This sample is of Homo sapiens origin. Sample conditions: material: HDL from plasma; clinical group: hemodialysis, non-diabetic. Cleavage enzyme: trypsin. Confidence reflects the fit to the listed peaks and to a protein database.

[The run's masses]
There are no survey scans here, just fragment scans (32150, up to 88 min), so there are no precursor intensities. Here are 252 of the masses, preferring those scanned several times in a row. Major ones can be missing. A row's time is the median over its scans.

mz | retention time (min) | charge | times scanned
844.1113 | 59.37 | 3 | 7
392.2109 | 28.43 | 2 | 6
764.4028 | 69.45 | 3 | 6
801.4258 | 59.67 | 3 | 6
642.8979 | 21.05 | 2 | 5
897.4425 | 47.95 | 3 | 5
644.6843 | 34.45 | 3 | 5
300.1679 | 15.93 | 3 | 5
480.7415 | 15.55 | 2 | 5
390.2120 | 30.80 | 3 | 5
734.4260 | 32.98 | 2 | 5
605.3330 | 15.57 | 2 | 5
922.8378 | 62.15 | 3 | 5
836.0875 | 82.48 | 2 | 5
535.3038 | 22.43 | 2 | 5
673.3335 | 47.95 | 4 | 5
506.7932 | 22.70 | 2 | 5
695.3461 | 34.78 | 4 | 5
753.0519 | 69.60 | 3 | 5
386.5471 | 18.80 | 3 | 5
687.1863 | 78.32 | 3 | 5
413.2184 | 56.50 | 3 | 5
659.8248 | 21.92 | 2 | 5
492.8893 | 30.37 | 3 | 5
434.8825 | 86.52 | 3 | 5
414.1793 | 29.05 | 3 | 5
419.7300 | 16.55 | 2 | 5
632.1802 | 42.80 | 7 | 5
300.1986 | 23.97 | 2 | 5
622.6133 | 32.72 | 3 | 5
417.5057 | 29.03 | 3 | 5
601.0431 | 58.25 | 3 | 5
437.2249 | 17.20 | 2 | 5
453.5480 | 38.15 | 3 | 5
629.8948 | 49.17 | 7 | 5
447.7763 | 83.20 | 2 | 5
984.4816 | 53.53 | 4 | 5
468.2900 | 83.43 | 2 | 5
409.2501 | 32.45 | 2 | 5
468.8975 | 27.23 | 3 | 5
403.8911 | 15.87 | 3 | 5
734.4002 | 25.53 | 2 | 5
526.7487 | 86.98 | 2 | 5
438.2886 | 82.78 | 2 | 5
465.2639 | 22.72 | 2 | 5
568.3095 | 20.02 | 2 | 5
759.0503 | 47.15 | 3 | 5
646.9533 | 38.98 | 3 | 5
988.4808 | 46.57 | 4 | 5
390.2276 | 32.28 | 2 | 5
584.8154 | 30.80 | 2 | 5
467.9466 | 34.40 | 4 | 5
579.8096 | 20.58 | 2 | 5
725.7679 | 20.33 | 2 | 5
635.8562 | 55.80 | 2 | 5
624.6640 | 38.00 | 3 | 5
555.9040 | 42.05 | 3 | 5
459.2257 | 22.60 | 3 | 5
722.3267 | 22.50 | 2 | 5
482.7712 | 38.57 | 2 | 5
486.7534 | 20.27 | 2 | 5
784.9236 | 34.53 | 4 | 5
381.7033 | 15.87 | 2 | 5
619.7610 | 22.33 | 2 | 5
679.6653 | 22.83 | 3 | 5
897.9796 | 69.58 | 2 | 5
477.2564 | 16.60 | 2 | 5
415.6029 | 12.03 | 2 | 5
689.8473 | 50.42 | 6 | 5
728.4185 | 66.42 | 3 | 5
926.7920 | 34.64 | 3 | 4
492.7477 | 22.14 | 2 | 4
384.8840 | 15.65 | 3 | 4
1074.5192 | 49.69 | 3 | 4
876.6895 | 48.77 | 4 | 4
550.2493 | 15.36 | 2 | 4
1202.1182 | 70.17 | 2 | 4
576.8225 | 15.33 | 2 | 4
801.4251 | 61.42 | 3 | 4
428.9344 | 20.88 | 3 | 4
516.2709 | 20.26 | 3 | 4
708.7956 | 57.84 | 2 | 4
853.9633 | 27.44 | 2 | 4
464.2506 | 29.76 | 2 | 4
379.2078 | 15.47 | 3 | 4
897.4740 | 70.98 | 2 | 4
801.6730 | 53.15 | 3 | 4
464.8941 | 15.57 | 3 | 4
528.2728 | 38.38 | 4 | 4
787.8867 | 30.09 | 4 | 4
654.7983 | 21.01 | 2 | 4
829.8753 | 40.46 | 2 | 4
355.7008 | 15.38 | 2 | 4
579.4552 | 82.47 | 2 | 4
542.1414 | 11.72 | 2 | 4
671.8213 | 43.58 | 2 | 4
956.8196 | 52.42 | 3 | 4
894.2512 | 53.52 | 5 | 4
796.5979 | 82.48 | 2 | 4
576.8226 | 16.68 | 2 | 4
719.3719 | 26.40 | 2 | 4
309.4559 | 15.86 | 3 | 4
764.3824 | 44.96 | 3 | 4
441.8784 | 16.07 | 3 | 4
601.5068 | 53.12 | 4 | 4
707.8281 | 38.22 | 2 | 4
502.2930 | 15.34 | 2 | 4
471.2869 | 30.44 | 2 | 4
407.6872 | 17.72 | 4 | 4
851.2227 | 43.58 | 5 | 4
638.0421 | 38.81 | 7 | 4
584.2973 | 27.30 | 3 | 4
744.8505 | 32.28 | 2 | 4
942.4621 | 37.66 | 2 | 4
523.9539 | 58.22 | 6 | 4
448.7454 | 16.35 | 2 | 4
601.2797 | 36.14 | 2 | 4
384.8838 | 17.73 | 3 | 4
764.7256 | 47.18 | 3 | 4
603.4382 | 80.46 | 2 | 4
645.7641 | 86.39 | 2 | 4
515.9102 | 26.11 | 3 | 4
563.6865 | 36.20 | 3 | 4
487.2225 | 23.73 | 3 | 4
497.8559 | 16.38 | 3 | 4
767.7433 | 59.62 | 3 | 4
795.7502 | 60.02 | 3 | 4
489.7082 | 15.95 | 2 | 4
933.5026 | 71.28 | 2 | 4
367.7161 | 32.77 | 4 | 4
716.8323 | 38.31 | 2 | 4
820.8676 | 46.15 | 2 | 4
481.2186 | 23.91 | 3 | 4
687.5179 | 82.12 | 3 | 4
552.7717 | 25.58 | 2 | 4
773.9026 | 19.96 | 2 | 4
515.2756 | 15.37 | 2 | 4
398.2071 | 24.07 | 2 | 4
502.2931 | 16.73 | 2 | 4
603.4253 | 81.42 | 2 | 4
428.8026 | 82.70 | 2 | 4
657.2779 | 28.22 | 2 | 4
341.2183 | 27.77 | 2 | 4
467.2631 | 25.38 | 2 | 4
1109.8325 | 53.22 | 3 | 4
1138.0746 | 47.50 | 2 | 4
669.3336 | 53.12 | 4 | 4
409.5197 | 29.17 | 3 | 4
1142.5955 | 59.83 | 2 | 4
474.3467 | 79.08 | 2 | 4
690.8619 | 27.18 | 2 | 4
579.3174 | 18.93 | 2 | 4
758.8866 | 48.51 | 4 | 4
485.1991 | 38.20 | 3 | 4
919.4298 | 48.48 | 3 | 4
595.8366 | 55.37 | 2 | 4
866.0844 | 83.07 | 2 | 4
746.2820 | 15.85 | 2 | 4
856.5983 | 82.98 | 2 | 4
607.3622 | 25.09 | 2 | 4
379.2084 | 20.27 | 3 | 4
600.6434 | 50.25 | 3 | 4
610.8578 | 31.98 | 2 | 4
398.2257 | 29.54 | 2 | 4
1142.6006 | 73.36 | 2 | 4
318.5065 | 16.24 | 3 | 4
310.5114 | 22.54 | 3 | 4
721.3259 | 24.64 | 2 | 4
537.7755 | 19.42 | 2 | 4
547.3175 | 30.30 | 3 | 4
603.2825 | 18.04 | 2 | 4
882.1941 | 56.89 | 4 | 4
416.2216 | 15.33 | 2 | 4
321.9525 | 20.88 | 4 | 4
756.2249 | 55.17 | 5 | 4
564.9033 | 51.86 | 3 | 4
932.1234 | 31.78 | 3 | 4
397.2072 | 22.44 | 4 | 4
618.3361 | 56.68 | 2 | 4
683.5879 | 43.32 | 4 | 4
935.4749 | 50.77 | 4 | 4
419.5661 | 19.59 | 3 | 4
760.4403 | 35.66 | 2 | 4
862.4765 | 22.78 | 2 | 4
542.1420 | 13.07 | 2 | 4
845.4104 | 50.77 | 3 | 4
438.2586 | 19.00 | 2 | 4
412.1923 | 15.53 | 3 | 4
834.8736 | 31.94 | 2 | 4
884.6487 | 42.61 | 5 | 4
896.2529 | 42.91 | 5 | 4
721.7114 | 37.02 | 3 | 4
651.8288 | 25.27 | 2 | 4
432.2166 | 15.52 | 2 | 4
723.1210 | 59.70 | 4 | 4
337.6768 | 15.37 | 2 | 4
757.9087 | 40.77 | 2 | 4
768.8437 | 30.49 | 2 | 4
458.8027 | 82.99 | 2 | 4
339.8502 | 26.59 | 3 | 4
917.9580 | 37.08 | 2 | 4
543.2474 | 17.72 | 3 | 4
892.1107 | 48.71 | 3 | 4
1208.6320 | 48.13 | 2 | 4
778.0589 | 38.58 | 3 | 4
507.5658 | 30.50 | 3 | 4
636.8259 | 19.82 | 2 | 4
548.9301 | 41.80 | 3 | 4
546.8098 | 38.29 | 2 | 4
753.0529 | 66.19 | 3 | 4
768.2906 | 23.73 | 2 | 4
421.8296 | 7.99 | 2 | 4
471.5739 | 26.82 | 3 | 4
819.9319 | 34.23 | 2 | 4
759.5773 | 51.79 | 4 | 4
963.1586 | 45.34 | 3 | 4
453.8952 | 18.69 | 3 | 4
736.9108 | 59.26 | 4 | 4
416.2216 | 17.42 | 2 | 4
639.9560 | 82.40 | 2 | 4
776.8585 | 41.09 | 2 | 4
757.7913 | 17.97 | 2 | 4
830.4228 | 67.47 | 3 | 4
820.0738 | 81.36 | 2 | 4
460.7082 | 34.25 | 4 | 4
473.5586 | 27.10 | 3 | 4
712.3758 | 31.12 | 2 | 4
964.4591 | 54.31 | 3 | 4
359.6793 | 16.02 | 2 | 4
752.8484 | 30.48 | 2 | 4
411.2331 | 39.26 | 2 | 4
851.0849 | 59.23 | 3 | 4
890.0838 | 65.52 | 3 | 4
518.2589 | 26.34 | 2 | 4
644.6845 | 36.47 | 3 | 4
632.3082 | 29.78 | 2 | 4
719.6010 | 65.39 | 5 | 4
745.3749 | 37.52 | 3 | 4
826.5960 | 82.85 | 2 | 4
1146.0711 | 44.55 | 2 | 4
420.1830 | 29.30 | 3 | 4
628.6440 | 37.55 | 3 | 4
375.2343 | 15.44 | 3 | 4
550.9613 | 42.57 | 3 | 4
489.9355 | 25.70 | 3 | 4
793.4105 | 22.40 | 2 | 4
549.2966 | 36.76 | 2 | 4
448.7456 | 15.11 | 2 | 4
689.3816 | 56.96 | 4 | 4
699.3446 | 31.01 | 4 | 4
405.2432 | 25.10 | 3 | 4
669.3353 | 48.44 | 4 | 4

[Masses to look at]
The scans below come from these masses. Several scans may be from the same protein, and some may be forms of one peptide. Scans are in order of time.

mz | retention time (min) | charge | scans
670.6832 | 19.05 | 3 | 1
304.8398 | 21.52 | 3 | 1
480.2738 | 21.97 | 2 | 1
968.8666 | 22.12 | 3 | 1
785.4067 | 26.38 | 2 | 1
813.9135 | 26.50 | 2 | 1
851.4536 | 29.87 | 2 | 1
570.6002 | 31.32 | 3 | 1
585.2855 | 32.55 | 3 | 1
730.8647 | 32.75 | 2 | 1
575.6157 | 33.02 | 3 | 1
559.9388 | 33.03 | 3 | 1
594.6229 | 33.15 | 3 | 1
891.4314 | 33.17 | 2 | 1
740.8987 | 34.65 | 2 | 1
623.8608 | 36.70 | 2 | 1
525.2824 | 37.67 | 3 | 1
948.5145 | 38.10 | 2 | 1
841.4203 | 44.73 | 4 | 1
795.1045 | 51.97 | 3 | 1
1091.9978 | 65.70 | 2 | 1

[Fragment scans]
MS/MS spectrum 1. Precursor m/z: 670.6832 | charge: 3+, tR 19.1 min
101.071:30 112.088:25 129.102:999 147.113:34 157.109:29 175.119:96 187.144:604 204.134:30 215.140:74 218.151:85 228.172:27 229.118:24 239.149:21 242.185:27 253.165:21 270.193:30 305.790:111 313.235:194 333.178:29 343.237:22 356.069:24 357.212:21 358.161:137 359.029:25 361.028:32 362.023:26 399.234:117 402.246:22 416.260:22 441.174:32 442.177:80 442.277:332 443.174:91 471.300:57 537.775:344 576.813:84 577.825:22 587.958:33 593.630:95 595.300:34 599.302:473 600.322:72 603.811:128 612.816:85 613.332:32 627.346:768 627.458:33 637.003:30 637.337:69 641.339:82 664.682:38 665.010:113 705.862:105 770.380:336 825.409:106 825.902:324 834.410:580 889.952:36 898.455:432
Candidate: TLKQEEETHIRNEQVR
Probability: 0.99
From: Platelet-activating factor acetylhydrolase (PLA2G7, Q13093)
Fragment annotation:
mz,ion
101.071,immonium Q
112.088,immonium R-NH3
157.109,y1-H2O+
175.119,y1+
187.144,a2+
215.140,b2+
343.237,b3+
402.246,y3+
471.300,b4+
576.813,y9++
637.003,y15+++
641.339,y10++
664.682,precursor-H2O+++
665.010,precursor-NH3+++
705.862,y11++
770.380,y12++
825.409,y13-H2O++
825.902,y13-NH3++
834.410,y13++
889.952,y14-NH3++
898.455,y14++

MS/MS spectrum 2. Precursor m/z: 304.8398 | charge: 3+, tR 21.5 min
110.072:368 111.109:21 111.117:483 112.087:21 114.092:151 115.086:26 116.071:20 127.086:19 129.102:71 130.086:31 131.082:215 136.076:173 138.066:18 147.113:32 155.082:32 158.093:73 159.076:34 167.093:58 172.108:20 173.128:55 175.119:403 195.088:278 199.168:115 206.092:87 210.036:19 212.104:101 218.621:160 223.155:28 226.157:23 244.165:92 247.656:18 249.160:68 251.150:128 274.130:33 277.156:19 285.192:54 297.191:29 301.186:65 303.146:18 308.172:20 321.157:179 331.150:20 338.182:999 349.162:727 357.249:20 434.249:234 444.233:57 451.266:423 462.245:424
Candidate: HGPGLIYR
Probability: 0.99
From: Alpha-2-HS-glycoprotein (AHSG, P02765)
Fragment annotation:
mz,ion
110.072,immonium H
112.087,immonium R-NH3
127.086,int(GP-CO)
136.076,immonium Y
155.082,int(GP)
158.093,y1-NH3+
167.093,a2+
175.119,y1+
195.088,b2+
212.104,int(GPG)
249.160,int(IY-CO)
274.130,b3-H2O+
277.156,int(IY)
321.157,y2-NH3+
331.150,b4-H2O+
338.182,y2+
349.162,b4+
434.249,a5+
444.233,b5-H2O+
451.266,y3+
462.245,b5+

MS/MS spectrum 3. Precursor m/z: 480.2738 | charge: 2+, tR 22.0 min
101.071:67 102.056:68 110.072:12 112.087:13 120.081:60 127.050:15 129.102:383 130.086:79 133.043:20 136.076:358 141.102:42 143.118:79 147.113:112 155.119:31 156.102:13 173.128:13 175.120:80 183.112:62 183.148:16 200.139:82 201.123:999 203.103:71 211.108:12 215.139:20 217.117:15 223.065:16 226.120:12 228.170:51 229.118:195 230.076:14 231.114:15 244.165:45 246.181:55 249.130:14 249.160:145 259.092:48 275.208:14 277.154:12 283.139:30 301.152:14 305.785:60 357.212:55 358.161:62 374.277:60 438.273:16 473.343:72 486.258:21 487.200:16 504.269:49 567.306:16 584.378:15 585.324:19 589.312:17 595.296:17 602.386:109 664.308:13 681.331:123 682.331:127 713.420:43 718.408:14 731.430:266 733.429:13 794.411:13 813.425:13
Candidate: DLEEVVKK
Probability: 0.99
From: Putative uncharacterized protein MYH16 (MYH16, Q9H6N6)
Fragment annotation:
mz,ion
102.056,immonium E
129.102,y1-H2O+
130.086,y1-NH3+
147.113,y1+
201.123,a2+
211.108,b2-H2O+
228.170,int(VK)
229.118,b2+
259.092,int(EE)
275.208,y2+
357.212,y6-H2O++
358.161,b3+
374.277,y3+
473.343,y4+
487.200,b4+
584.378,y5-H2O+
602.386,y5+
713.420,y6-H2O+
731.430,y6+

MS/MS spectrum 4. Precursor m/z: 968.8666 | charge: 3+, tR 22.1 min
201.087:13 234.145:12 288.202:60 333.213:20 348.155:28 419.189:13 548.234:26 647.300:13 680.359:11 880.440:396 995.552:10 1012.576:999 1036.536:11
Candidate: LVSLDSGLLNSLGALTELQFHRNHIR at M+1
Probability: 0.45
From: Platelet glycoprotein V (GP5, P40197), if the peptide is right
Fragment annotation:
mz,ion
288.202,y2+
995.552,b10-NH3+
1012.576,b10+

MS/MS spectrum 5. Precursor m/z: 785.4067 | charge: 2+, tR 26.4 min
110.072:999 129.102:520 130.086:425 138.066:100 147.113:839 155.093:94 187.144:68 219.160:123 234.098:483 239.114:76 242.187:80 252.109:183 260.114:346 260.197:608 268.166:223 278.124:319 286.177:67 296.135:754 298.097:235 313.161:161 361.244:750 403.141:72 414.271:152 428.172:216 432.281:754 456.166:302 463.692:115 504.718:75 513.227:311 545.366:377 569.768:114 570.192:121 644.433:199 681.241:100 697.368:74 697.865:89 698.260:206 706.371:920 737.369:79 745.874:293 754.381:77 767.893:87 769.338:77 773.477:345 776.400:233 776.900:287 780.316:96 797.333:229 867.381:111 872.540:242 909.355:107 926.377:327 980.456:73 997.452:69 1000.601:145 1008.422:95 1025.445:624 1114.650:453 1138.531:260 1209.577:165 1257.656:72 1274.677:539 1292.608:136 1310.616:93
Candidate: GTHC(cam)NQVEVIATLK
Probability: 0.99
From: Platelet basic protein (PPBP, P02775)
Fragment annotation:
mz,ion
110.072,immonium H
129.102,y1-H2O+
130.086,y1-NH3+
147.113,y1+
239.114,int(TH)
242.187,y2-H2O+
260.197,y2+
268.166,int(IAT-H2O)
278.124,b3-H2O+
286.177,int(IAT)
296.135,b3+
298.097,int(HC(cam))
361.244,y3+
403.141,int(C(cam)NQ)
414.271,y4-H2O+
428.172,a4+
432.281,y4+
456.166,b4+
463.692,b8++
504.718,b9-NH3++
513.227,b9++
545.366,y5+
569.768,b10++
644.433,y6+
681.241,b6-NH3+
697.368,y12-H2O++
697.865,y12-H2O++ M+1
698.260,b6+
706.371,y12++
769.338,a7+
773.477,y7+
776.400,precursor-H2O++
776.900,precursor-NH3++
780.316,b7-NH3+
797.333,b7+
872.540,y8+
909.355,b8-NH3+
926.377,b8+
997.452,a9+
1000.601,y9+
1008.422,b9-NH3+
1025.445,b9+
1114.650,y10+
1138.531,b10+
1209.577,b11+
1257.656,y11-NH3+
1274.677,y11+
1292.608,b12-H2O+
1310.616,b12+

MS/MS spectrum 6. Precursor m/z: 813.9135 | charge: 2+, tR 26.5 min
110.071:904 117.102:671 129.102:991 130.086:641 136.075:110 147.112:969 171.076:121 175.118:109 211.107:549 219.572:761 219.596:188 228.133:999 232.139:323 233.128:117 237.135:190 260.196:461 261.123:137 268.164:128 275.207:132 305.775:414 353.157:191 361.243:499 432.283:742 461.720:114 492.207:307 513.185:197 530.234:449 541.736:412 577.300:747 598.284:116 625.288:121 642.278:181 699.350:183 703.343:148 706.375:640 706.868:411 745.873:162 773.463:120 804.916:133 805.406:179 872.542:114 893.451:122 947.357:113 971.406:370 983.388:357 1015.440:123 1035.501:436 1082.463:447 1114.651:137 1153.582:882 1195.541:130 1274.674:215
Candidate: (cam)-GTHC(cam)NQVEVIATLK
Probability: 0.35
Other contenders: GTH(cam)C(cam)NQVEVIATLK (0.20)
The peaks do not settle the modification site.
From: Platelet basic protein (PPBP, P02775), if the peptide is right
Fragment annotation (top candidate):
mz,ion
110.071,immonium H
129.102,y1-H2O+
130.086,y1-NH3+
147.112,y1+
228.133,int(QV)
260.196,y2+
353.157,b3+
361.243,y3+
432.283,y4+
492.207,b8++
513.185,b4+
541.736,b9++
598.284,b10++
625.288,b11-NH3++
706.375,y12++
773.463,y7+
804.916,precursor-H2O++
805.406,precursor-NH3++
872.542,y8+
983.388,b8+
1082.463,b9+
1114.651,y10+
1195.541,b10+
1274.674,y11+

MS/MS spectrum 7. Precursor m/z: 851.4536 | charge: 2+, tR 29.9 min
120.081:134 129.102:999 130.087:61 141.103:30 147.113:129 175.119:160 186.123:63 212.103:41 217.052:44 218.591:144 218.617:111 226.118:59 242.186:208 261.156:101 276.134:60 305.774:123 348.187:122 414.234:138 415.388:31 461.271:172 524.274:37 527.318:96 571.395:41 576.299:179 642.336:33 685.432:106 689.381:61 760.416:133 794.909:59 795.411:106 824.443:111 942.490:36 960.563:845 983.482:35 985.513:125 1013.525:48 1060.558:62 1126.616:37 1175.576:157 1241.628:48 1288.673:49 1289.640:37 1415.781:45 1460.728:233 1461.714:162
Candidate: LKGDIDSNVAIDLSNK
Probability: 0.99
From: Platelet-activating factor acetylhydrolase (PLA2G7, Q13093)
Fragment annotation:
mz,ion
129.102,y1-H2O+
130.087,y1-NH3+
147.113,y1+
242.186,b2+
261.156,y2+
348.187,y3+
414.234,b4+
461.271,y4+
527.318,b5+
576.299,y5+
689.381,y6+
760.416,y7+
794.909,y15++
795.411,y15++ M+1
942.490,b9+
1013.525,b10+
1060.558,y10+
1126.616,b11+
1241.628,b12+
1288.673,y12+
1460.728,y14+

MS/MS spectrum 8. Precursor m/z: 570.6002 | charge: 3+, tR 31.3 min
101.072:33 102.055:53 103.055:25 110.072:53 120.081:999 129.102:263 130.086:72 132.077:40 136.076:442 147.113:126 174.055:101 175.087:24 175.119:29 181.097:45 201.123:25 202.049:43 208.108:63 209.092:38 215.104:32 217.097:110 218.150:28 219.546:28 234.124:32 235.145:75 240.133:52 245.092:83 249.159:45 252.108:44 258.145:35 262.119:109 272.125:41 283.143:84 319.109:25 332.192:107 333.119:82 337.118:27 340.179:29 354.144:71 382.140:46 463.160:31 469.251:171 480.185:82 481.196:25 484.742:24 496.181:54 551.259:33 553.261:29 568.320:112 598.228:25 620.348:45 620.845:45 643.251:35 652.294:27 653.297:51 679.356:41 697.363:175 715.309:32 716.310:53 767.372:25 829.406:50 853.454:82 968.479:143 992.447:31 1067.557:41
Candidate: FNW(diox)YVDGVEVHNAK
Probability: 0.90
From: Immunoglobulin gamma-1 heavy chain (P0DOX5) (or a close relative)
Fragment annotation:
mz,ion
102.055,immonium E
110.072,immonium H
120.081,immonium F
129.102,y1-H2O+
130.086,y1-NH3+
136.076,immonium Y
147.113,y1+
201.123,y2-NH3+
215.104,int(VD)
218.150,y2+
234.124,a2+
245.092,b2-NH3+
252.108,int(HN)
262.119,b2+
272.125,int(VDG)
332.192,y3+
333.119,int(NW(diox))
340.179,y6-H2O++
354.144,int(W(diox)Y-CO)
382.140,int(W(diox)Y)
463.160,b3-NH3+
469.251,y4+
480.185,b3+
484.742,y9++
496.181,int(NW(diox)Y)
568.320,y5+
643.251,b4+
679.356,y6-H2O+
697.363,y6+
853.454,y8+
968.479,y9+

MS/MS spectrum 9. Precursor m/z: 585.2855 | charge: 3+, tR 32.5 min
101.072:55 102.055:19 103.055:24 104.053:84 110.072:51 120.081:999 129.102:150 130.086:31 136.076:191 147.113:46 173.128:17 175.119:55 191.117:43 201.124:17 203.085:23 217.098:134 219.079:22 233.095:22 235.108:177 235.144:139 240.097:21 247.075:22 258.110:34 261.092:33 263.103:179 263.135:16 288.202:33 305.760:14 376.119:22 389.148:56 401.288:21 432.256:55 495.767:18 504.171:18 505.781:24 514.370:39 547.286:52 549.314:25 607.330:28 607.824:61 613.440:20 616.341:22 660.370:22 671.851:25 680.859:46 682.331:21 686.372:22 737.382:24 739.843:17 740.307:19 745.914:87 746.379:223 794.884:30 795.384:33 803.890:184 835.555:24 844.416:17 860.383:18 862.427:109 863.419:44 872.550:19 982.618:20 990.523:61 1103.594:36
Candidate: FDMEQLKDSIDREK
Probability: 0.99
From: Platelet-activating factor acetylhydrolase (PLA2G7, Q13093)
Fragment annotation:
mz,ion
101.072,immonium Q
102.055,immonium E
104.053,immonium M
120.081,immonium F
129.102,y1-H2O+
130.086,y1-NH3+
147.113,y1+
173.128,int(SI-CO)
201.124,int(SI)
219.079,int(DM-CO)
233.095,int(ME-CO)
235.108,a2+
240.097,int(EQ-H2O)
247.075,int(DM)
258.110,int(EQ)
261.092,int(ME)
263.103,b2+
376.119,int(DME)
389.148,int(MEQ)
432.256,y3+
495.767,y8++
547.286,y4+
607.330,y10-H2O++
607.824,y10-NH3++
616.341,y10++
660.370,y5+
671.851,y11-H2O++
680.859,y11++
737.382,y12-H2O++
739.843,b12++
746.379,y12++
794.884,y13-H2O++
795.384,y13-NH3++
803.890,y13++
844.416,y7-H2O+
862.427,y7+
990.523,y8+
1103.594,y9+
Probable second peptide in the scan: YVGGQEHFAHLLILR, charge 3, m/z 584.99; its peaks: y1+ 175.119, y2+ 288.202, y3+ 401.288, y4+ 514.370, y7+ 835.555, y8+ 982.618

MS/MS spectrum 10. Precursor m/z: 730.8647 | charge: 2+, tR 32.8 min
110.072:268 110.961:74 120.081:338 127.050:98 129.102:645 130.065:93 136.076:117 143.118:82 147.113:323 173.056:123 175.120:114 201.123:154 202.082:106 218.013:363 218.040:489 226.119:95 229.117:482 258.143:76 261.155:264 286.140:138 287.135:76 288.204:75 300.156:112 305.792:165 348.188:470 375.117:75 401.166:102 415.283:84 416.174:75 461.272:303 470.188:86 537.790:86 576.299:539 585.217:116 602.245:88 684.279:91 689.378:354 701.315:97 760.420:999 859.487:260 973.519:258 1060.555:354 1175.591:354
Against scan 7, the neutral mass is about 241.18 Da lighter. Recurring here: scan 7's y1+, y2+, y3+, y4+, y5+, y6+, y7+ and y10+. Shifted by that mass: that scan's b4+ to 173.056 (b2+ here), b5+ to 286.140 (b3+ here), b9+ to 701.315 (b7+ here).
Candidate: GDIDSNVAIDLSNK
Probability: 0.99
From: Platelet-activating factor acetylhydrolase (PLA2G7, Q13093)
Fragment annotation:
mz,ion
129.102,y1-H2O+
147.113,y1+
173.056,b2+
201.123,int(LS)
202.082,int(SN)
229.117,int(DI)
258.143,a3+
261.155,y2+
286.140,b3+
300.156,int(AID)
348.188,y3+
401.166,b4+
461.272,y4+
470.188,b5-H2O+
576.299,y5+
585.217,b6-NH3+
602.245,b6+
684.279,b7-NH3+
689.378,y6+
701.315,b7+
760.420,y7+
859.487,y8+
1060.555,y10+
1175.591,y11+

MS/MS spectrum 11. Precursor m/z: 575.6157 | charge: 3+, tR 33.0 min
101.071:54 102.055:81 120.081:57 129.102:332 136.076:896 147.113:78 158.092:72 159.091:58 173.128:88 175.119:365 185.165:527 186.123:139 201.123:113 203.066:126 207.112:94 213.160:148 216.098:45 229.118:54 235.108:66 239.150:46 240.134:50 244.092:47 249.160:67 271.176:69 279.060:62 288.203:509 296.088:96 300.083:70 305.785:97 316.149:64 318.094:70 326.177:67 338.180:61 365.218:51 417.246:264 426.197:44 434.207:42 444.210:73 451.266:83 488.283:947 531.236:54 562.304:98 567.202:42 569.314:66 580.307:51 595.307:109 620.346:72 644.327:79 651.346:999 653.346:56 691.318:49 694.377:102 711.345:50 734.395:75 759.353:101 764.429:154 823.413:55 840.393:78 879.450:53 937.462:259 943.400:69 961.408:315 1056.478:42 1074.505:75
Candidate: GKEESLDSDLYAELR
Probability: 0.99
From: Platelet basic protein (PPBP, P02775)
Fragment annotation:
mz,ion
102.055,immonium E
136.076,immonium Y
158.092,y1-NH3+
173.128,int(SL-CO)
175.119,y1+
186.123,b2+
201.123,int(SL)
203.066,int(DS)
207.112,int(YA-CO)
229.118,int(LD)
235.108,int(YA)
271.176,y2-NH3+
288.203,y2+
300.083,int(DSD-H2O)
316.149,int(SLD)
318.094,int(DSD)
326.177,y5++
417.246,y3+
426.197,b4-H2O+
444.210,b4+
488.283,y4+
531.236,b5+
644.327,b6+
651.346,y5+
759.353,b7+
764.429,y6+
879.450,y7+
943.400,b9-H2O+
961.408,b9+
1056.478,b10-H2O+
1074.505,b10+

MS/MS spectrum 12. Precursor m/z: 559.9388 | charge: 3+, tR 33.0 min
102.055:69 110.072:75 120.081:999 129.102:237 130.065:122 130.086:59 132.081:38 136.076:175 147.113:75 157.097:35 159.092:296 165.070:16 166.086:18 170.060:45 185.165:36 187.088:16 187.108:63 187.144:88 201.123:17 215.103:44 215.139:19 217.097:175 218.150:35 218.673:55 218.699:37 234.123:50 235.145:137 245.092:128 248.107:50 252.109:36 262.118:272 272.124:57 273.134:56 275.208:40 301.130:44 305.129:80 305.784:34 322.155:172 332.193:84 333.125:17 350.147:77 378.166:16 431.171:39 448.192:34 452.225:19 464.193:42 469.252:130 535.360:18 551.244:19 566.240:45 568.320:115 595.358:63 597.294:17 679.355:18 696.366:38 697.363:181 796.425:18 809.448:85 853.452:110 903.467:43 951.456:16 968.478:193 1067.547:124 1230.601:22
Relative to scan 8, the neutral mass is about 31.98 Da lighter. Shared peaks include that scan's y1+, y2+, y3+, y4+, y5+, y6+, y8+ and y9+.
Candidate: FNWYVDGVEVHNAK
Probability: 0.99
From: Immunoglobulin gamma-1 heavy chain (P0DOX5) (or a close relative)
Fragment annotation:
mz,ion
102.055,immonium E
110.072,immonium H
120.081,immonium F
129.102,y1-H2O+
130.086,y1-NH3+
136.076,immonium Y
147.113,y1+
157.097,int(GV)
159.092,immonium W
187.108,int(VD-CO)
201.123,y2-NH3+
215.103,int(VD)
218.150,y2+
234.123,a2+
245.092,b2-NH3+
252.109,int(HN)
262.118,b2+
272.124,int(VDG)
273.134,int(NW-CO)
301.130,int(NW)
322.155,int(WY-CO)
332.193,y3+
350.147,int(WY)
378.166,int(YVD)
431.171,b3-NH3+
452.225,y4-NH3+
464.193,int(NWY)
469.252,y4+
568.320,y5+
679.355,y6-H2O+
697.363,y6+
796.425,y7+
853.452,y8+
951.456,y9-NH3+
968.478,y9+
1067.547,y10+
1230.601,y11+

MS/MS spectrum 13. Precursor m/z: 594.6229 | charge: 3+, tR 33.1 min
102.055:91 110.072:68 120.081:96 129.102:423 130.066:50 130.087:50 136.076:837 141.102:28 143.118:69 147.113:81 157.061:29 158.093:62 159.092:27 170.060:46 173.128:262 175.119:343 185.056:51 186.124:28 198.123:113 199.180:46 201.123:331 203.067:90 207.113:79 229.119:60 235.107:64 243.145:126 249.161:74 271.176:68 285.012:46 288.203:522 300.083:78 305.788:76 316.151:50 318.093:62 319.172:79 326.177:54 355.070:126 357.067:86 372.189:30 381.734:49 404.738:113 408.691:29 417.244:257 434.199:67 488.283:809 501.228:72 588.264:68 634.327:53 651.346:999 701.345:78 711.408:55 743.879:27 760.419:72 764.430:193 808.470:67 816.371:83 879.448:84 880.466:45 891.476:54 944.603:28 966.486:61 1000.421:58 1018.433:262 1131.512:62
Against scan 11, this peptide measures about 57.02 Da heavier. The peaks in common include scan 11's y1+, y2+, y3+, y4+, y5+, y5++, y6+ and y7+. Shifted by that mass: scan 11's b2+ to 243.145, b4+ to 501.228, b5+ to 588.264, b6+ to 701.345, b7+ to 816.371.
Candidate: (cam)-GKEESLDSDLYAELR
Probability: 0.55
Other contenders: GK(cam)EESLDSDLYAELR (0.15)
The peaks do not settle the modification site.
From: Platelet basic protein (PPBP, P02775), if the peptide is right
Fragment annotation (top candidate):
mz,ion
102.055,immonium E
136.076,immonium Y
158.093,y1-NH3+
173.128,int(SL-CO)
175.119,y1+
185.056,int(DS-H2O)
201.123,int(SL)
203.067,int(DS)
207.113,int(YA-CO)
229.119,int(LD)
235.107,int(YA)
243.145,b2+
271.176,y2-NH3+
288.203,y2+
300.083,int(DSD-H2O)
316.151,int(SLD)
318.093,int(DSD)
326.177,y5++
372.189,b3+
408.691,b7++
417.244,y3+
488.283,y4+
501.228,b4+
588.264,b5+
651.346,y5+
701.345,b6+
764.430,y6+
816.371,b7+
879.448,y7+
966.486,y8+
1000.421,b9-H2O+
1018.433,b9+
1131.512,b10+

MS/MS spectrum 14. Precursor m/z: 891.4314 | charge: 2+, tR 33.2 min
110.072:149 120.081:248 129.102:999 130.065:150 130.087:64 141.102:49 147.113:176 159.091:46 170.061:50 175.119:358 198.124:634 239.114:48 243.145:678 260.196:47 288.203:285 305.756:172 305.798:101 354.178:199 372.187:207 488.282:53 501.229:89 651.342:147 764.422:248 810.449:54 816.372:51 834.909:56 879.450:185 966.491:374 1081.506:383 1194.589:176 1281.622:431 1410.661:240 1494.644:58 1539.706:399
Against scan 11, the neutral mass is about 57.02 Da heavier. Recurring here: that scan's y1+, y2+, y4+, y5+, y6+ and y7+. Shifted by that mass: scan 11's b2+ to 243.145, b4+ to 501.229, b7+ to 816.372.
Candidate: (cam)-GKEESLDSDLYAELR
Probability: 0.60
Other contenders: GK(cam)EESLDSDLYAELR (0.15)
The peaks do not settle the modification site.
From: Platelet basic protein (PPBP, P02775), if the peptide is right
Fragment annotation (top candidate):
mz,ion
175.119,y1+
243.145,b2+
288.203,y2+
354.178,b3-H2O+
372.187,b3+
488.282,y4+
501.229,b4+
651.342,y5+
764.422,y6+
816.372,b7+
879.450,y7+
966.491,y8+
1081.506,y9+
1194.589,y10+
1281.622,y11+
1410.661,y12+
1494.644,b13+
1539.706,y13+

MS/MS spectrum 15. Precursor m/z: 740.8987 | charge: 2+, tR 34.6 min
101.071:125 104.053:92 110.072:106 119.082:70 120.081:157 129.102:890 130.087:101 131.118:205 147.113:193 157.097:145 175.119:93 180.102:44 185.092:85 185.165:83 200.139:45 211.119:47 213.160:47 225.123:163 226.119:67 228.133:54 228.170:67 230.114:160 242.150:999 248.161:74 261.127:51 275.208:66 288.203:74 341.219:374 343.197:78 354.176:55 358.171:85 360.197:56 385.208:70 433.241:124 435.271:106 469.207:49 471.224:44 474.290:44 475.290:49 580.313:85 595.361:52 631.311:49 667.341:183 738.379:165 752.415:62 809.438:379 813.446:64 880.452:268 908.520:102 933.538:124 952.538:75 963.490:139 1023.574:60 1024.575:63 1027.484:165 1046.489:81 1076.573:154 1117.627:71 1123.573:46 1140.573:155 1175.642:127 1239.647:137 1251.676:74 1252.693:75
Candidate: IQVLM(ox)AAASFGQTK
Probability: 0.99
From: Platelet-activating factor acetylhydrolase (PLA2G7, Q13093)
Fragment annotation:
mz,ion
101.071,immonium Q
104.053,immonium M
120.081,immonium F
129.102,y1-H2O+
130.087,y1-NH3+
147.113,y1+
185.165,int(VL-CO)
200.139,int(QV-CO)
213.160,int(VL)
225.123,b2-NH3+
228.133,int(QV)
230.114,int(QT)
242.150,b2+
248.161,y2+
261.127,int(LM(ox))
341.219,b3+
360.197,int(VLM(ox))
433.241,y4+
580.313,y5+
667.341,y6+
738.379,y7+
880.452,y9+
963.490,y10-CH4SO+
1027.484,y10+
1076.573,y11-CH4SO+
1140.573,y11+
1175.642,y12-CH4SO+
1239.647,y12+

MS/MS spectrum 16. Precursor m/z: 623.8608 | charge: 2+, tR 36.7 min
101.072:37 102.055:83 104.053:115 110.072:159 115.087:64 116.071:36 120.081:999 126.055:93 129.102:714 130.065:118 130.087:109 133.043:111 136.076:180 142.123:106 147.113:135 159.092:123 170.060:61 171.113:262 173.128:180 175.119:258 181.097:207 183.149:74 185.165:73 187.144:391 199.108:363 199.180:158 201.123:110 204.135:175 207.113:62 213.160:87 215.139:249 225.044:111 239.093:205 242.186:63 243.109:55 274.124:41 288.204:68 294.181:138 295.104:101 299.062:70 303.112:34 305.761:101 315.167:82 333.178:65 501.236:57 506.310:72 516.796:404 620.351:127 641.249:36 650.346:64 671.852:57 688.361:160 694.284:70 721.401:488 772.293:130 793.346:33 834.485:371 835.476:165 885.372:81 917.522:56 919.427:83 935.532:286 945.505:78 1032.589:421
Candidate: ITPTITNFALR
Probability: 0.99
From: Serpin A11 (SERPINA11, Q86U17)
Fragment annotation:
mz,ion
120.081,immonium F
171.113,int(TP-CO)
175.119,y1+
181.097,int(TP-H2O)
187.144,a2+
199.108,int(TP)
215.139,b2+
288.204,y2+
294.181,b3-H2O+
506.310,y4+
516.796,y9++
620.351,y5+
721.401,y6+
834.485,y7+
917.522,y8-H2O+
935.532,y8+
1032.589,y9+

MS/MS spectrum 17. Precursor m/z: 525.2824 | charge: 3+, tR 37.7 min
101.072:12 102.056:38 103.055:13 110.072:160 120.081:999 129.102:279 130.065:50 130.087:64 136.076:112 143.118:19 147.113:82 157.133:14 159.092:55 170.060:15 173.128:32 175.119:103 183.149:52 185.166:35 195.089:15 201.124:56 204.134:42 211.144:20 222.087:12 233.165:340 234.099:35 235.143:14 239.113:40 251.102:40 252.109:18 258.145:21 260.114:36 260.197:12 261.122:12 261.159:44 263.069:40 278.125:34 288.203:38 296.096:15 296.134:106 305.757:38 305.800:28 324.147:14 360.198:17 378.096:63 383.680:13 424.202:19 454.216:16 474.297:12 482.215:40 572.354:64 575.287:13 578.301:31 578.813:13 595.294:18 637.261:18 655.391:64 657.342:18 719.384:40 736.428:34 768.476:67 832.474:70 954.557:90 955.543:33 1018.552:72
Candidate: FLGTHWLM(ox)GNILR
Probability: 0.99
From: Platelet-activating factor acetylhydrolase (PLA2G7, Q13093)
Fragment annotation:
mz,ion
110.072,immonium H
120.081,immonium F
159.092,immonium W
175.119,y1+
233.165,a2+
239.113,int(TH)
261.159,b2+
278.125,int(GTH-H2O)
288.203,y2+
296.134,int(GTH)
324.147,int(HW)
360.198,y6++
482.215,int(GTHW)
572.354,y5+
578.301,y9++
655.391,y6-CH4SO+
657.342,y11++
719.384,y6+
768.476,y7-CH4SO+
832.474,y7+
954.557,y8-CH4SO+
1018.552,y8+

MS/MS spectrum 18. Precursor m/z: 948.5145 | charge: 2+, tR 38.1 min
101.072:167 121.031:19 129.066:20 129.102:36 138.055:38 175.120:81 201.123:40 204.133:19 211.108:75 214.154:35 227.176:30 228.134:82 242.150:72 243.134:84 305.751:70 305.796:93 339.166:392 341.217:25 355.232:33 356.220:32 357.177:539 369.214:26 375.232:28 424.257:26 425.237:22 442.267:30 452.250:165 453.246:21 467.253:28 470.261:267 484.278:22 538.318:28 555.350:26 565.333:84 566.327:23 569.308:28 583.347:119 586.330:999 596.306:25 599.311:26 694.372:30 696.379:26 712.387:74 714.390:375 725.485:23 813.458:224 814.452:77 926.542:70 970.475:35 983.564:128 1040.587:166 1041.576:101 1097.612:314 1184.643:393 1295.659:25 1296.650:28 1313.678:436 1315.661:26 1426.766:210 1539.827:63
Candidate: QLVEIEKVVLHPNYSQ
Probability: 0.75
From: Haptoglobin (HP, P00738), if the peptide is right
Fragment annotation:
mz,ion
101.072,a1+
129.066,y1-H2O+
214.154,a2+
242.150,b2+
341.217,b3+
442.267,a4+
452.250,b4-H2O+
470.261,b4+
555.350,a5+
565.333,b5-H2O+
583.347,b5+
694.372,b6-H2O+
712.387,b6+
1184.643,y10+
1296.650,y11-NH3+
1313.678,y11+
1426.766,y12+

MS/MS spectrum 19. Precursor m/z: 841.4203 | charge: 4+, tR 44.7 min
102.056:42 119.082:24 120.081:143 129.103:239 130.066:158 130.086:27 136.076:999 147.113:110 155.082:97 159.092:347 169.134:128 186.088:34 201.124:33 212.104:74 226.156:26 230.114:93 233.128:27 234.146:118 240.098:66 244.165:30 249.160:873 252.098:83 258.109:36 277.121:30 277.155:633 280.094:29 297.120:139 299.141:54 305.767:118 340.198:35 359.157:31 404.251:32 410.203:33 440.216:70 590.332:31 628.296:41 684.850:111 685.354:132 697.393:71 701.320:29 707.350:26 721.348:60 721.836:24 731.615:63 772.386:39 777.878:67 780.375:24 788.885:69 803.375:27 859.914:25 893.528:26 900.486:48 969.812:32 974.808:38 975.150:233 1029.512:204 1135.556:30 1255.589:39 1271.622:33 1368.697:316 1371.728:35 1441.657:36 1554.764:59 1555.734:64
Candidate: LYYPSQDNDRLDTLWIPNKEYFWGLSK at M+1
Probability: 0.85
From: Platelet-activating factor acetylhydrolase (PLA2G7, Q13093)
Fragment annotation:
mz,ion
102.056,immonium E
120.081,immonium F
129.103,y1-H2O+
130.086,y1-NH3+
136.076,immonium Y
147.113,y1+
159.092,immonium W
201.124,int(LS)
212.104,int(PN)
234.146,y2+
249.160,a2+
277.155,b2+
340.198,int(PNK)
404.251,y4+
440.216,b3+
590.332,y5+
684.850,y11++
685.354,y11++ M+1
974.808,y24+++
975.150,y24+++ M+1
1029.512,y8+
1271.622,y10+
1368.697,y11+
1555.734,b25-H2O++

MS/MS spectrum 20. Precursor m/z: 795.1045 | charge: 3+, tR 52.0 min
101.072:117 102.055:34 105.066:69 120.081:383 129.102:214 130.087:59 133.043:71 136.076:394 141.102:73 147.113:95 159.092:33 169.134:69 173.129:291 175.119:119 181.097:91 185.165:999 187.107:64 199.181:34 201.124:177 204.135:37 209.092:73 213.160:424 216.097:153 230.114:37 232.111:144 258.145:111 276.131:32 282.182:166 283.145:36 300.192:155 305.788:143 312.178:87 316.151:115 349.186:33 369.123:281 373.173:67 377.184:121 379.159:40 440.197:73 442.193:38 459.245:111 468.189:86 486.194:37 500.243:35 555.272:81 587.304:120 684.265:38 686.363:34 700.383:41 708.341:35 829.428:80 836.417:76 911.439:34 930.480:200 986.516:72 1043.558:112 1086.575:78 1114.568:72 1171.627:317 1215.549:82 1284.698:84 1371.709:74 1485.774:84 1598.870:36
Candidate: LVSLDSGLLNSLGALTELQFHR
Probability: 0.99
From: Platelet glycoprotein V (GP5, P40197)
Fragment annotation:
mz,ion
101.072,immonium Q
102.055,immonium E
120.081,immonium F
173.129,int(SL-CO)
175.119,y1+
185.165,a2+
187.107,int(VS)
201.124,int(SL)
213.160,b2+
258.145,int(SGL)
276.131,int(QF)
282.182,b3-H2O+
300.192,b3+
312.178,y2+
316.151,int(SLD)
373.173,int(LDSG)
459.245,y3+
587.304,y4+
686.363,y12++
700.383,y5+
829.428,y6+
930.480,y7+
1043.558,y8+
1171.627,y10+
1284.698,y11+
1485.774,y13+
1598.870,y14+

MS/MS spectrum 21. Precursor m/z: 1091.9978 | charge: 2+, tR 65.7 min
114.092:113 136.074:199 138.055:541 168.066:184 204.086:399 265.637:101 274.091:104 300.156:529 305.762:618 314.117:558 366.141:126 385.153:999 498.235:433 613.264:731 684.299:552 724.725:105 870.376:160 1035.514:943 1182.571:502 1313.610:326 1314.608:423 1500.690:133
Candidate: C(pyrocam)GIALDAWMFPLGDEVYSR
Probability: 0.40
From: Platelet-activating factor acetylhydrolase (PLA2G7, Q13093), if the peptide is right
Fragment annotation:
mz,ion
136.074,immonium Y
300.156,int(ALD)
314.117,b3+
385.153,b4+
498.235,b5+
613.264,b6+
684.299,b7+
870.376,b8+
1035.514,y9+
1182.571,y10+
1313.610,y11+
1314.608,y11+ M+1

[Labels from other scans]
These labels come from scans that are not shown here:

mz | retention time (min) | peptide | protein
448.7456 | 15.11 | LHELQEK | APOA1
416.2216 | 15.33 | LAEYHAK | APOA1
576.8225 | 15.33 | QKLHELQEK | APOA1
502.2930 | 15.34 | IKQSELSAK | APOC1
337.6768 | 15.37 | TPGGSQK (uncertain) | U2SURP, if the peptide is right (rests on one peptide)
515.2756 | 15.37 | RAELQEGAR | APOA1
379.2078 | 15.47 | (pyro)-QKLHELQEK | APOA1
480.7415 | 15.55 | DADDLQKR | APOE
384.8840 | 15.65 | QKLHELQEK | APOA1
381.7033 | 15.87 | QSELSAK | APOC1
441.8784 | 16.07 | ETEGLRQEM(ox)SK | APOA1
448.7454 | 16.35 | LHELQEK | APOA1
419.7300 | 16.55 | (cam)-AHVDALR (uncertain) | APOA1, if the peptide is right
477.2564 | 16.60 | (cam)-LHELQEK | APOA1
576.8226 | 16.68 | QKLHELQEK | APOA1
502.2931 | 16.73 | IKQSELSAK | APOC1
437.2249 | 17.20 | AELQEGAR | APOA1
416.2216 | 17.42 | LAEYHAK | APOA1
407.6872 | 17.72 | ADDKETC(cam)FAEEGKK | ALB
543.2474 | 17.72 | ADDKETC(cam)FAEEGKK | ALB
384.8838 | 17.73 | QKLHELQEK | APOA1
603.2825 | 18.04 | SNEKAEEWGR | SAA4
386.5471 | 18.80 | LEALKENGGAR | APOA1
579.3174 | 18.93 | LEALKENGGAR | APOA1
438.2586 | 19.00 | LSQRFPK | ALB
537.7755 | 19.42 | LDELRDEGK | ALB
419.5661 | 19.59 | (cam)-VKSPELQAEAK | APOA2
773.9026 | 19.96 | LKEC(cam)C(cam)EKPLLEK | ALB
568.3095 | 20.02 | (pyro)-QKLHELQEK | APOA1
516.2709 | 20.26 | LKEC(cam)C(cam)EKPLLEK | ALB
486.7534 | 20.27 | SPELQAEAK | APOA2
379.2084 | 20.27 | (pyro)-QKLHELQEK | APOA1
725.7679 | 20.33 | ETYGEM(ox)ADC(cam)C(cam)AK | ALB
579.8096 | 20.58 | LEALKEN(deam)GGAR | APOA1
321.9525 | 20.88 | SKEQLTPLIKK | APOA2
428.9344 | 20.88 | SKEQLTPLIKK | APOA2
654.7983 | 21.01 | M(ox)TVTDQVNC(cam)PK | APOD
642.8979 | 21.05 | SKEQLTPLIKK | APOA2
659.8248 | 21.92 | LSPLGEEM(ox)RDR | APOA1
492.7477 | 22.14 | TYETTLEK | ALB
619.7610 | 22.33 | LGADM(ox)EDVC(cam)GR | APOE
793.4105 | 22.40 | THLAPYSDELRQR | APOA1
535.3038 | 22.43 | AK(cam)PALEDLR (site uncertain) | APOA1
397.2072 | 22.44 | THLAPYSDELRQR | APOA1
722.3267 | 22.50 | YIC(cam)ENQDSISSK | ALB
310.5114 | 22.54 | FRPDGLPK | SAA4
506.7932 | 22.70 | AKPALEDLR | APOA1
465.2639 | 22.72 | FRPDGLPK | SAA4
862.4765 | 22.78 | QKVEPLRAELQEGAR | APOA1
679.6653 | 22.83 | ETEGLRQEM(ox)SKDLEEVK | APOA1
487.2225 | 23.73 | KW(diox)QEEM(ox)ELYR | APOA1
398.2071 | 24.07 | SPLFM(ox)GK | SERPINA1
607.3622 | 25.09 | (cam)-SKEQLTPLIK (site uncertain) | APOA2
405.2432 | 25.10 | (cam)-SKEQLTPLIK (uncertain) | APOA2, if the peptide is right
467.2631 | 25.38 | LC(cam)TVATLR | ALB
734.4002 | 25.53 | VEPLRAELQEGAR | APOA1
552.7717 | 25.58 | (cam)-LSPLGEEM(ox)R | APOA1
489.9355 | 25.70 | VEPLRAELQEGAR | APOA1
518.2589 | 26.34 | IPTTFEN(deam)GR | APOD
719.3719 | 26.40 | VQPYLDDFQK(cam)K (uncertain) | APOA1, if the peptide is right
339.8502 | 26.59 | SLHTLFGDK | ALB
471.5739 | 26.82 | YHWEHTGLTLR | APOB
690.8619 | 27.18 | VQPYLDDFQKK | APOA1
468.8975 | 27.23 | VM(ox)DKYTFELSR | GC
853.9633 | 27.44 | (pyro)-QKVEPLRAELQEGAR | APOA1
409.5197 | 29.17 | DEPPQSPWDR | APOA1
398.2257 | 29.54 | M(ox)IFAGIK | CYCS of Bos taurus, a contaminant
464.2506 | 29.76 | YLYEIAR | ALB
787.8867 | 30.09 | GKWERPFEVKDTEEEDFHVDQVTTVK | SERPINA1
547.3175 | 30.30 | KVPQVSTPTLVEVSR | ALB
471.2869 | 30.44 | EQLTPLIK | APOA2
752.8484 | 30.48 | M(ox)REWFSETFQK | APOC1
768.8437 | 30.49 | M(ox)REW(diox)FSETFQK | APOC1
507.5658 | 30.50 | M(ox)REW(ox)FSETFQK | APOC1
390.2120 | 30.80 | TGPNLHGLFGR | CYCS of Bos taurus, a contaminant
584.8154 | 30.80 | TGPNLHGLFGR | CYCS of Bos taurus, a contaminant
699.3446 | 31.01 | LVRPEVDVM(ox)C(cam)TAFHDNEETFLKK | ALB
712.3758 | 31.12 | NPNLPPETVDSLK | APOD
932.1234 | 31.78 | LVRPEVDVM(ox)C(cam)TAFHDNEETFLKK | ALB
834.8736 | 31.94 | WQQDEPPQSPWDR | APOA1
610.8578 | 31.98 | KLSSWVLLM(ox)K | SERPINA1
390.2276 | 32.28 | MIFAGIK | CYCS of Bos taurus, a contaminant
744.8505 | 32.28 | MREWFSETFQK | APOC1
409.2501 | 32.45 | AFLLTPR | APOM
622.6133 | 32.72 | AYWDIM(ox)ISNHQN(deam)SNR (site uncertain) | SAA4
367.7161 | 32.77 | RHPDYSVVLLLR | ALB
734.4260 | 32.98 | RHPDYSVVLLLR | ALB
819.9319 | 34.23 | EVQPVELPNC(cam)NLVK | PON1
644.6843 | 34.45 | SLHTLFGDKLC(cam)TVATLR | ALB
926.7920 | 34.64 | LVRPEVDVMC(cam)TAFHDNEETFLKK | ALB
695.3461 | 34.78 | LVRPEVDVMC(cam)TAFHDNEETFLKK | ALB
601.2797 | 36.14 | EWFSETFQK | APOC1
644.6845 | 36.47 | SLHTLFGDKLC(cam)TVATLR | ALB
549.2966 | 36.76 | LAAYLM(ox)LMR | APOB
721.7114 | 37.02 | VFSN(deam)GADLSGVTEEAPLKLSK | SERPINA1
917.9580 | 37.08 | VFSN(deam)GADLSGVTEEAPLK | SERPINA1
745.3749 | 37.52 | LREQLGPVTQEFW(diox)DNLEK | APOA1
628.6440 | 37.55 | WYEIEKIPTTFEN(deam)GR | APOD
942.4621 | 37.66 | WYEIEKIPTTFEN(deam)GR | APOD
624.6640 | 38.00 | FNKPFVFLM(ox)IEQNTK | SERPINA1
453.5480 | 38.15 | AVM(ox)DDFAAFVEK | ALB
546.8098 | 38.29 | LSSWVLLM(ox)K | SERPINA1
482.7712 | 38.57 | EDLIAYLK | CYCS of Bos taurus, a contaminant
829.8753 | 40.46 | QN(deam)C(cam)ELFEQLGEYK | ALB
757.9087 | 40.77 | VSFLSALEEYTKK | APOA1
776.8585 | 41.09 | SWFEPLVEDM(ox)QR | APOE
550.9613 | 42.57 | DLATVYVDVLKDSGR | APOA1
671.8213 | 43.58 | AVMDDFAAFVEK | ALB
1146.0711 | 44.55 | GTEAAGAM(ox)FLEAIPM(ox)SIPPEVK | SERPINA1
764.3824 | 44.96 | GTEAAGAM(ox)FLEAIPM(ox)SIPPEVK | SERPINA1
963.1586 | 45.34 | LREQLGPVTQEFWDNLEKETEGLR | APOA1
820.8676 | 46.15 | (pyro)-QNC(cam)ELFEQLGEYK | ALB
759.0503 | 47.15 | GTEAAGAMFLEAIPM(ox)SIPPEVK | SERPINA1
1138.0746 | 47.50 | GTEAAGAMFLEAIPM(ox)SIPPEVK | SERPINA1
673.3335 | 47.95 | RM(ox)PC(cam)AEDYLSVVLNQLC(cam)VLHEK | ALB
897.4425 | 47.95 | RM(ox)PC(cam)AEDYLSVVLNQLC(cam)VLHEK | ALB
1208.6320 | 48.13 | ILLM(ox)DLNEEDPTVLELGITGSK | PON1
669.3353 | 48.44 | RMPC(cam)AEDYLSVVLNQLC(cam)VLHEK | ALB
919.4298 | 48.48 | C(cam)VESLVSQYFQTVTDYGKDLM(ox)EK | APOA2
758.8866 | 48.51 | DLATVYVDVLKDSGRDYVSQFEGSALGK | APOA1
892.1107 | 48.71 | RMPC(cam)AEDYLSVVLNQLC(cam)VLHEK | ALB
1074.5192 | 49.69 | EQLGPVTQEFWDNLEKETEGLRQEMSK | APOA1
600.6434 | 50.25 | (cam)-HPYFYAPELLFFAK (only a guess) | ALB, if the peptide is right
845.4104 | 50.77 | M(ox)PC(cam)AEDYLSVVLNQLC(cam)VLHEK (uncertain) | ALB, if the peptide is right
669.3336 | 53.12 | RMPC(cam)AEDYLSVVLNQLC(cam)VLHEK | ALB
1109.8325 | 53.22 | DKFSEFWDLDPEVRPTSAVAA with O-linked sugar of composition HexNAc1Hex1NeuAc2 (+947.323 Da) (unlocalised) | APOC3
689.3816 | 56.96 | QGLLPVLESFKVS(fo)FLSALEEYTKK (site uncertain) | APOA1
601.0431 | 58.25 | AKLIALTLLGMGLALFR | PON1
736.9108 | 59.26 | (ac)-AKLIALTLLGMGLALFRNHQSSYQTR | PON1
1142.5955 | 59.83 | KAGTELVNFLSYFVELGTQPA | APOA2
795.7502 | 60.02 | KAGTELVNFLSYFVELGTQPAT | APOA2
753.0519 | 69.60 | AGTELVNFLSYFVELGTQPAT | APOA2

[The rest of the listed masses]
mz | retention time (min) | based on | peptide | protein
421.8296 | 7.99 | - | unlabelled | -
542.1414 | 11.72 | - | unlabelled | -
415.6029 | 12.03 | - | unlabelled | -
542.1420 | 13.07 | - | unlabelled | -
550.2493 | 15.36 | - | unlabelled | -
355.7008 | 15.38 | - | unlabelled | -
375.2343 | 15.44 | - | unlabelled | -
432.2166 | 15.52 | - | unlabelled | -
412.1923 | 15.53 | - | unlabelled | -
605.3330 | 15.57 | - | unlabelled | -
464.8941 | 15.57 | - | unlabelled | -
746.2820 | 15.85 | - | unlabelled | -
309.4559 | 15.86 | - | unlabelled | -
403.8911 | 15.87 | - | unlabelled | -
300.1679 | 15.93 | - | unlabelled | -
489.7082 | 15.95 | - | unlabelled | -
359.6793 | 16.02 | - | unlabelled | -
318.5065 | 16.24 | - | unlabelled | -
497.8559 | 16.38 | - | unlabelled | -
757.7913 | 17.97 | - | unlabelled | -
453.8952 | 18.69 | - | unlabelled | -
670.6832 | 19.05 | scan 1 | TLKQEEETHIRNEQVR | PLA2G7
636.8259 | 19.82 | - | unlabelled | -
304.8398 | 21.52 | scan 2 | HGPGLIYR | AHSG
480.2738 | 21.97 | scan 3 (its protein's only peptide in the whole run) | DLEEVVKK | MYH16 (rests on one peptide)
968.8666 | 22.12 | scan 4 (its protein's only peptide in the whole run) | LVSLDSGLLNSLGALTELQFHRNHIR at M+1 (only a guess) | GP5, if the peptide is right (rests on one peptide)
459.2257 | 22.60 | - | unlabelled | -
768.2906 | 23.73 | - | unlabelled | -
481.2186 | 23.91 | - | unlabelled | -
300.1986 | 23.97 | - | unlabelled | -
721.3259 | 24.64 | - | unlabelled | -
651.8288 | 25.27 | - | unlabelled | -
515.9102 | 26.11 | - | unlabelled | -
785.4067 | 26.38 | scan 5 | GTHC(cam)NQVEVIATLK | PPBP
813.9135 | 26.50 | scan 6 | (cam)-GTHC(cam)NQVEVIATLK (only a guess) | PPBP, if the peptide is right
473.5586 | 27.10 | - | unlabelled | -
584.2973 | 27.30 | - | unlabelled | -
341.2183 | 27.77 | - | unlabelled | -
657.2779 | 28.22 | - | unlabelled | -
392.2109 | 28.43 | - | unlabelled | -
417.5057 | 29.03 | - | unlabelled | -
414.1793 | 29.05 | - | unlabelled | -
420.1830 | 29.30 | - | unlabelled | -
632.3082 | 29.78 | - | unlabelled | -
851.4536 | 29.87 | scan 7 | LKGDIDSNVAIDLSNK | PLA2G7
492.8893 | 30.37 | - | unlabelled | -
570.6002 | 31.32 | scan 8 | FNW(diox)YVDGVEVHNAK | Immunoglobulin gamma-1 heavy chain (P0DOX5) (or a close relative)
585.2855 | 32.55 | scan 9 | FDMEQLKDSIDREK | PLA2G7
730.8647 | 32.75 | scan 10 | GDIDSNVAIDLSNK | PLA2G7
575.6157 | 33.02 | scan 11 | GKEESLDSDLYAELR | PPBP
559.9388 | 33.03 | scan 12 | FNWYVDGVEVHNAK | Immunoglobulin gamma-1 heavy chain (P0DOX5) (or a close relative)
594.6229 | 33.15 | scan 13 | (cam)-GKEESLDSDLYAELR (uncertain) | PPBP, if the peptide is right
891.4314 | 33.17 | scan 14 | (cam)-GKEESLDSDLYAELR (uncertain) | PPBP, if the peptide is right
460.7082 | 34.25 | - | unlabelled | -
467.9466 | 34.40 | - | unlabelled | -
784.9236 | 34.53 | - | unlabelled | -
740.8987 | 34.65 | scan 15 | IQVLM(ox)AAASFGQTK | PLA2G7
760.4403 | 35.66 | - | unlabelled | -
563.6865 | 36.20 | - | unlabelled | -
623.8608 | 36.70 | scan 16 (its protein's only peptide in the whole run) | ITPTITNFALR | SERPINA11 (rests on one peptide)
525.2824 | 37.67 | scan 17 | FLGTHWLM(ox)GNILR | PLA2G7
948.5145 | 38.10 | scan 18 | QLVEIEKVVLHPNYSQ (uncertain) | HP, if the peptide is right
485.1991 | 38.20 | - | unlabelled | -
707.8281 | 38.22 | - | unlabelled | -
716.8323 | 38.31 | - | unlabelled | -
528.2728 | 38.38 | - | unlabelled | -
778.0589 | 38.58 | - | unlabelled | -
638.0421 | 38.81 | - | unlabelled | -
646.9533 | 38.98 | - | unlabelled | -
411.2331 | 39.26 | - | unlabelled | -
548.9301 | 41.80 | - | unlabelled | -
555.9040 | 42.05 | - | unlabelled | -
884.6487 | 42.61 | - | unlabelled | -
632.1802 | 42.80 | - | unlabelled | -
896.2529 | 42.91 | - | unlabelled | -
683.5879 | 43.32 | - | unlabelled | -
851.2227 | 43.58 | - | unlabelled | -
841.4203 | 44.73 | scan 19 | LYYPSQDNDRLDTLWIPNKEYFWGLSK at M+1 | PLA2G7
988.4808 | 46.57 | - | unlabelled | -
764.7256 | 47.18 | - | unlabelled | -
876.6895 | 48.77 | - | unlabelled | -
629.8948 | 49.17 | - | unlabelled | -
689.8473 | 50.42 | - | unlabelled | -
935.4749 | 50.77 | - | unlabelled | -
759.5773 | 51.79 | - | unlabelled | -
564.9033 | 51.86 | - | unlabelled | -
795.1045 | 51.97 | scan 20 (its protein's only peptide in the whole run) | LVSLDSGLLNSLGALTELQFHR | GP5 (rests on one peptide)
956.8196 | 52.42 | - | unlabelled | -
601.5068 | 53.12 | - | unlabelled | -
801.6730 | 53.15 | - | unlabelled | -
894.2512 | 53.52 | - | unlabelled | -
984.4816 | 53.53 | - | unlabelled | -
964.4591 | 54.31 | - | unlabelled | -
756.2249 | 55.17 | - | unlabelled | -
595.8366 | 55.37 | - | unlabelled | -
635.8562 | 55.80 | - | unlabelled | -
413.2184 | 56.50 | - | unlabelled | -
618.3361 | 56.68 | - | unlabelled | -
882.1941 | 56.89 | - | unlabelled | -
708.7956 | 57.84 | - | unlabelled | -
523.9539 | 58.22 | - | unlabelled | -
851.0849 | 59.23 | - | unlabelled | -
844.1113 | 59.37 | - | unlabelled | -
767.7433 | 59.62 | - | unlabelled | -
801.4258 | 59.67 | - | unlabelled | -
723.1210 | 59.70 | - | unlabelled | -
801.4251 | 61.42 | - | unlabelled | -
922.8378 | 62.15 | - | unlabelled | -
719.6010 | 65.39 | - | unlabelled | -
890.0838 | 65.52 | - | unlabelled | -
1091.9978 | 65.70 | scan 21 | C(pyrocam)GIALDAWMFPLGDEVYSR (only a guess) | PLA2G7, if the peptide is right
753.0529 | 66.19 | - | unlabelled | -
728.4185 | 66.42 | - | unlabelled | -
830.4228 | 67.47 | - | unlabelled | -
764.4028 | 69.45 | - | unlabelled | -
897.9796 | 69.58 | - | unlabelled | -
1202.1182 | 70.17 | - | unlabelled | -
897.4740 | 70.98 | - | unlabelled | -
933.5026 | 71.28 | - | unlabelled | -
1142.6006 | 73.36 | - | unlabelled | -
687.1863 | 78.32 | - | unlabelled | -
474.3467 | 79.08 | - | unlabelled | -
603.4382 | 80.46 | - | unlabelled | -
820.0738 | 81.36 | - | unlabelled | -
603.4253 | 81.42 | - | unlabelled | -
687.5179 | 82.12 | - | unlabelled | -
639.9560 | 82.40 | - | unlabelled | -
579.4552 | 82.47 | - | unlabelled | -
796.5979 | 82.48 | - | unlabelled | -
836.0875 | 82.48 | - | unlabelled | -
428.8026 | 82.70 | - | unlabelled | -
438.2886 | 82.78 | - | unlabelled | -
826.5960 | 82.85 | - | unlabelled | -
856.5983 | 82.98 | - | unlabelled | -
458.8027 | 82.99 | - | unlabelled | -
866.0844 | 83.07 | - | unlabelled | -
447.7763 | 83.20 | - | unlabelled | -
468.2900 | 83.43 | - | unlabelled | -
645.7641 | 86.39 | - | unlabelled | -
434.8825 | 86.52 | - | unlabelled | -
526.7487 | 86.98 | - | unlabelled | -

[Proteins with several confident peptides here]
- Scans 1, 7, 9, 10, 15, 17 and 19: 7 peptides of Platelet-activating factor acetylhydrolase (PLA2G7, Q13093). These scans cover residues 42-55, 83-122, 208-223, 253-266 and 371-386 of its 441 residues. Scan 21 may belong here too.
- Scans 5 and 11: 2 peptides of Platelet basic protein (PPBP, P02775). These scans cover residues 48-62 and 86-99 of its 128 residues. Scans 6, 13 and 14 may belong here too.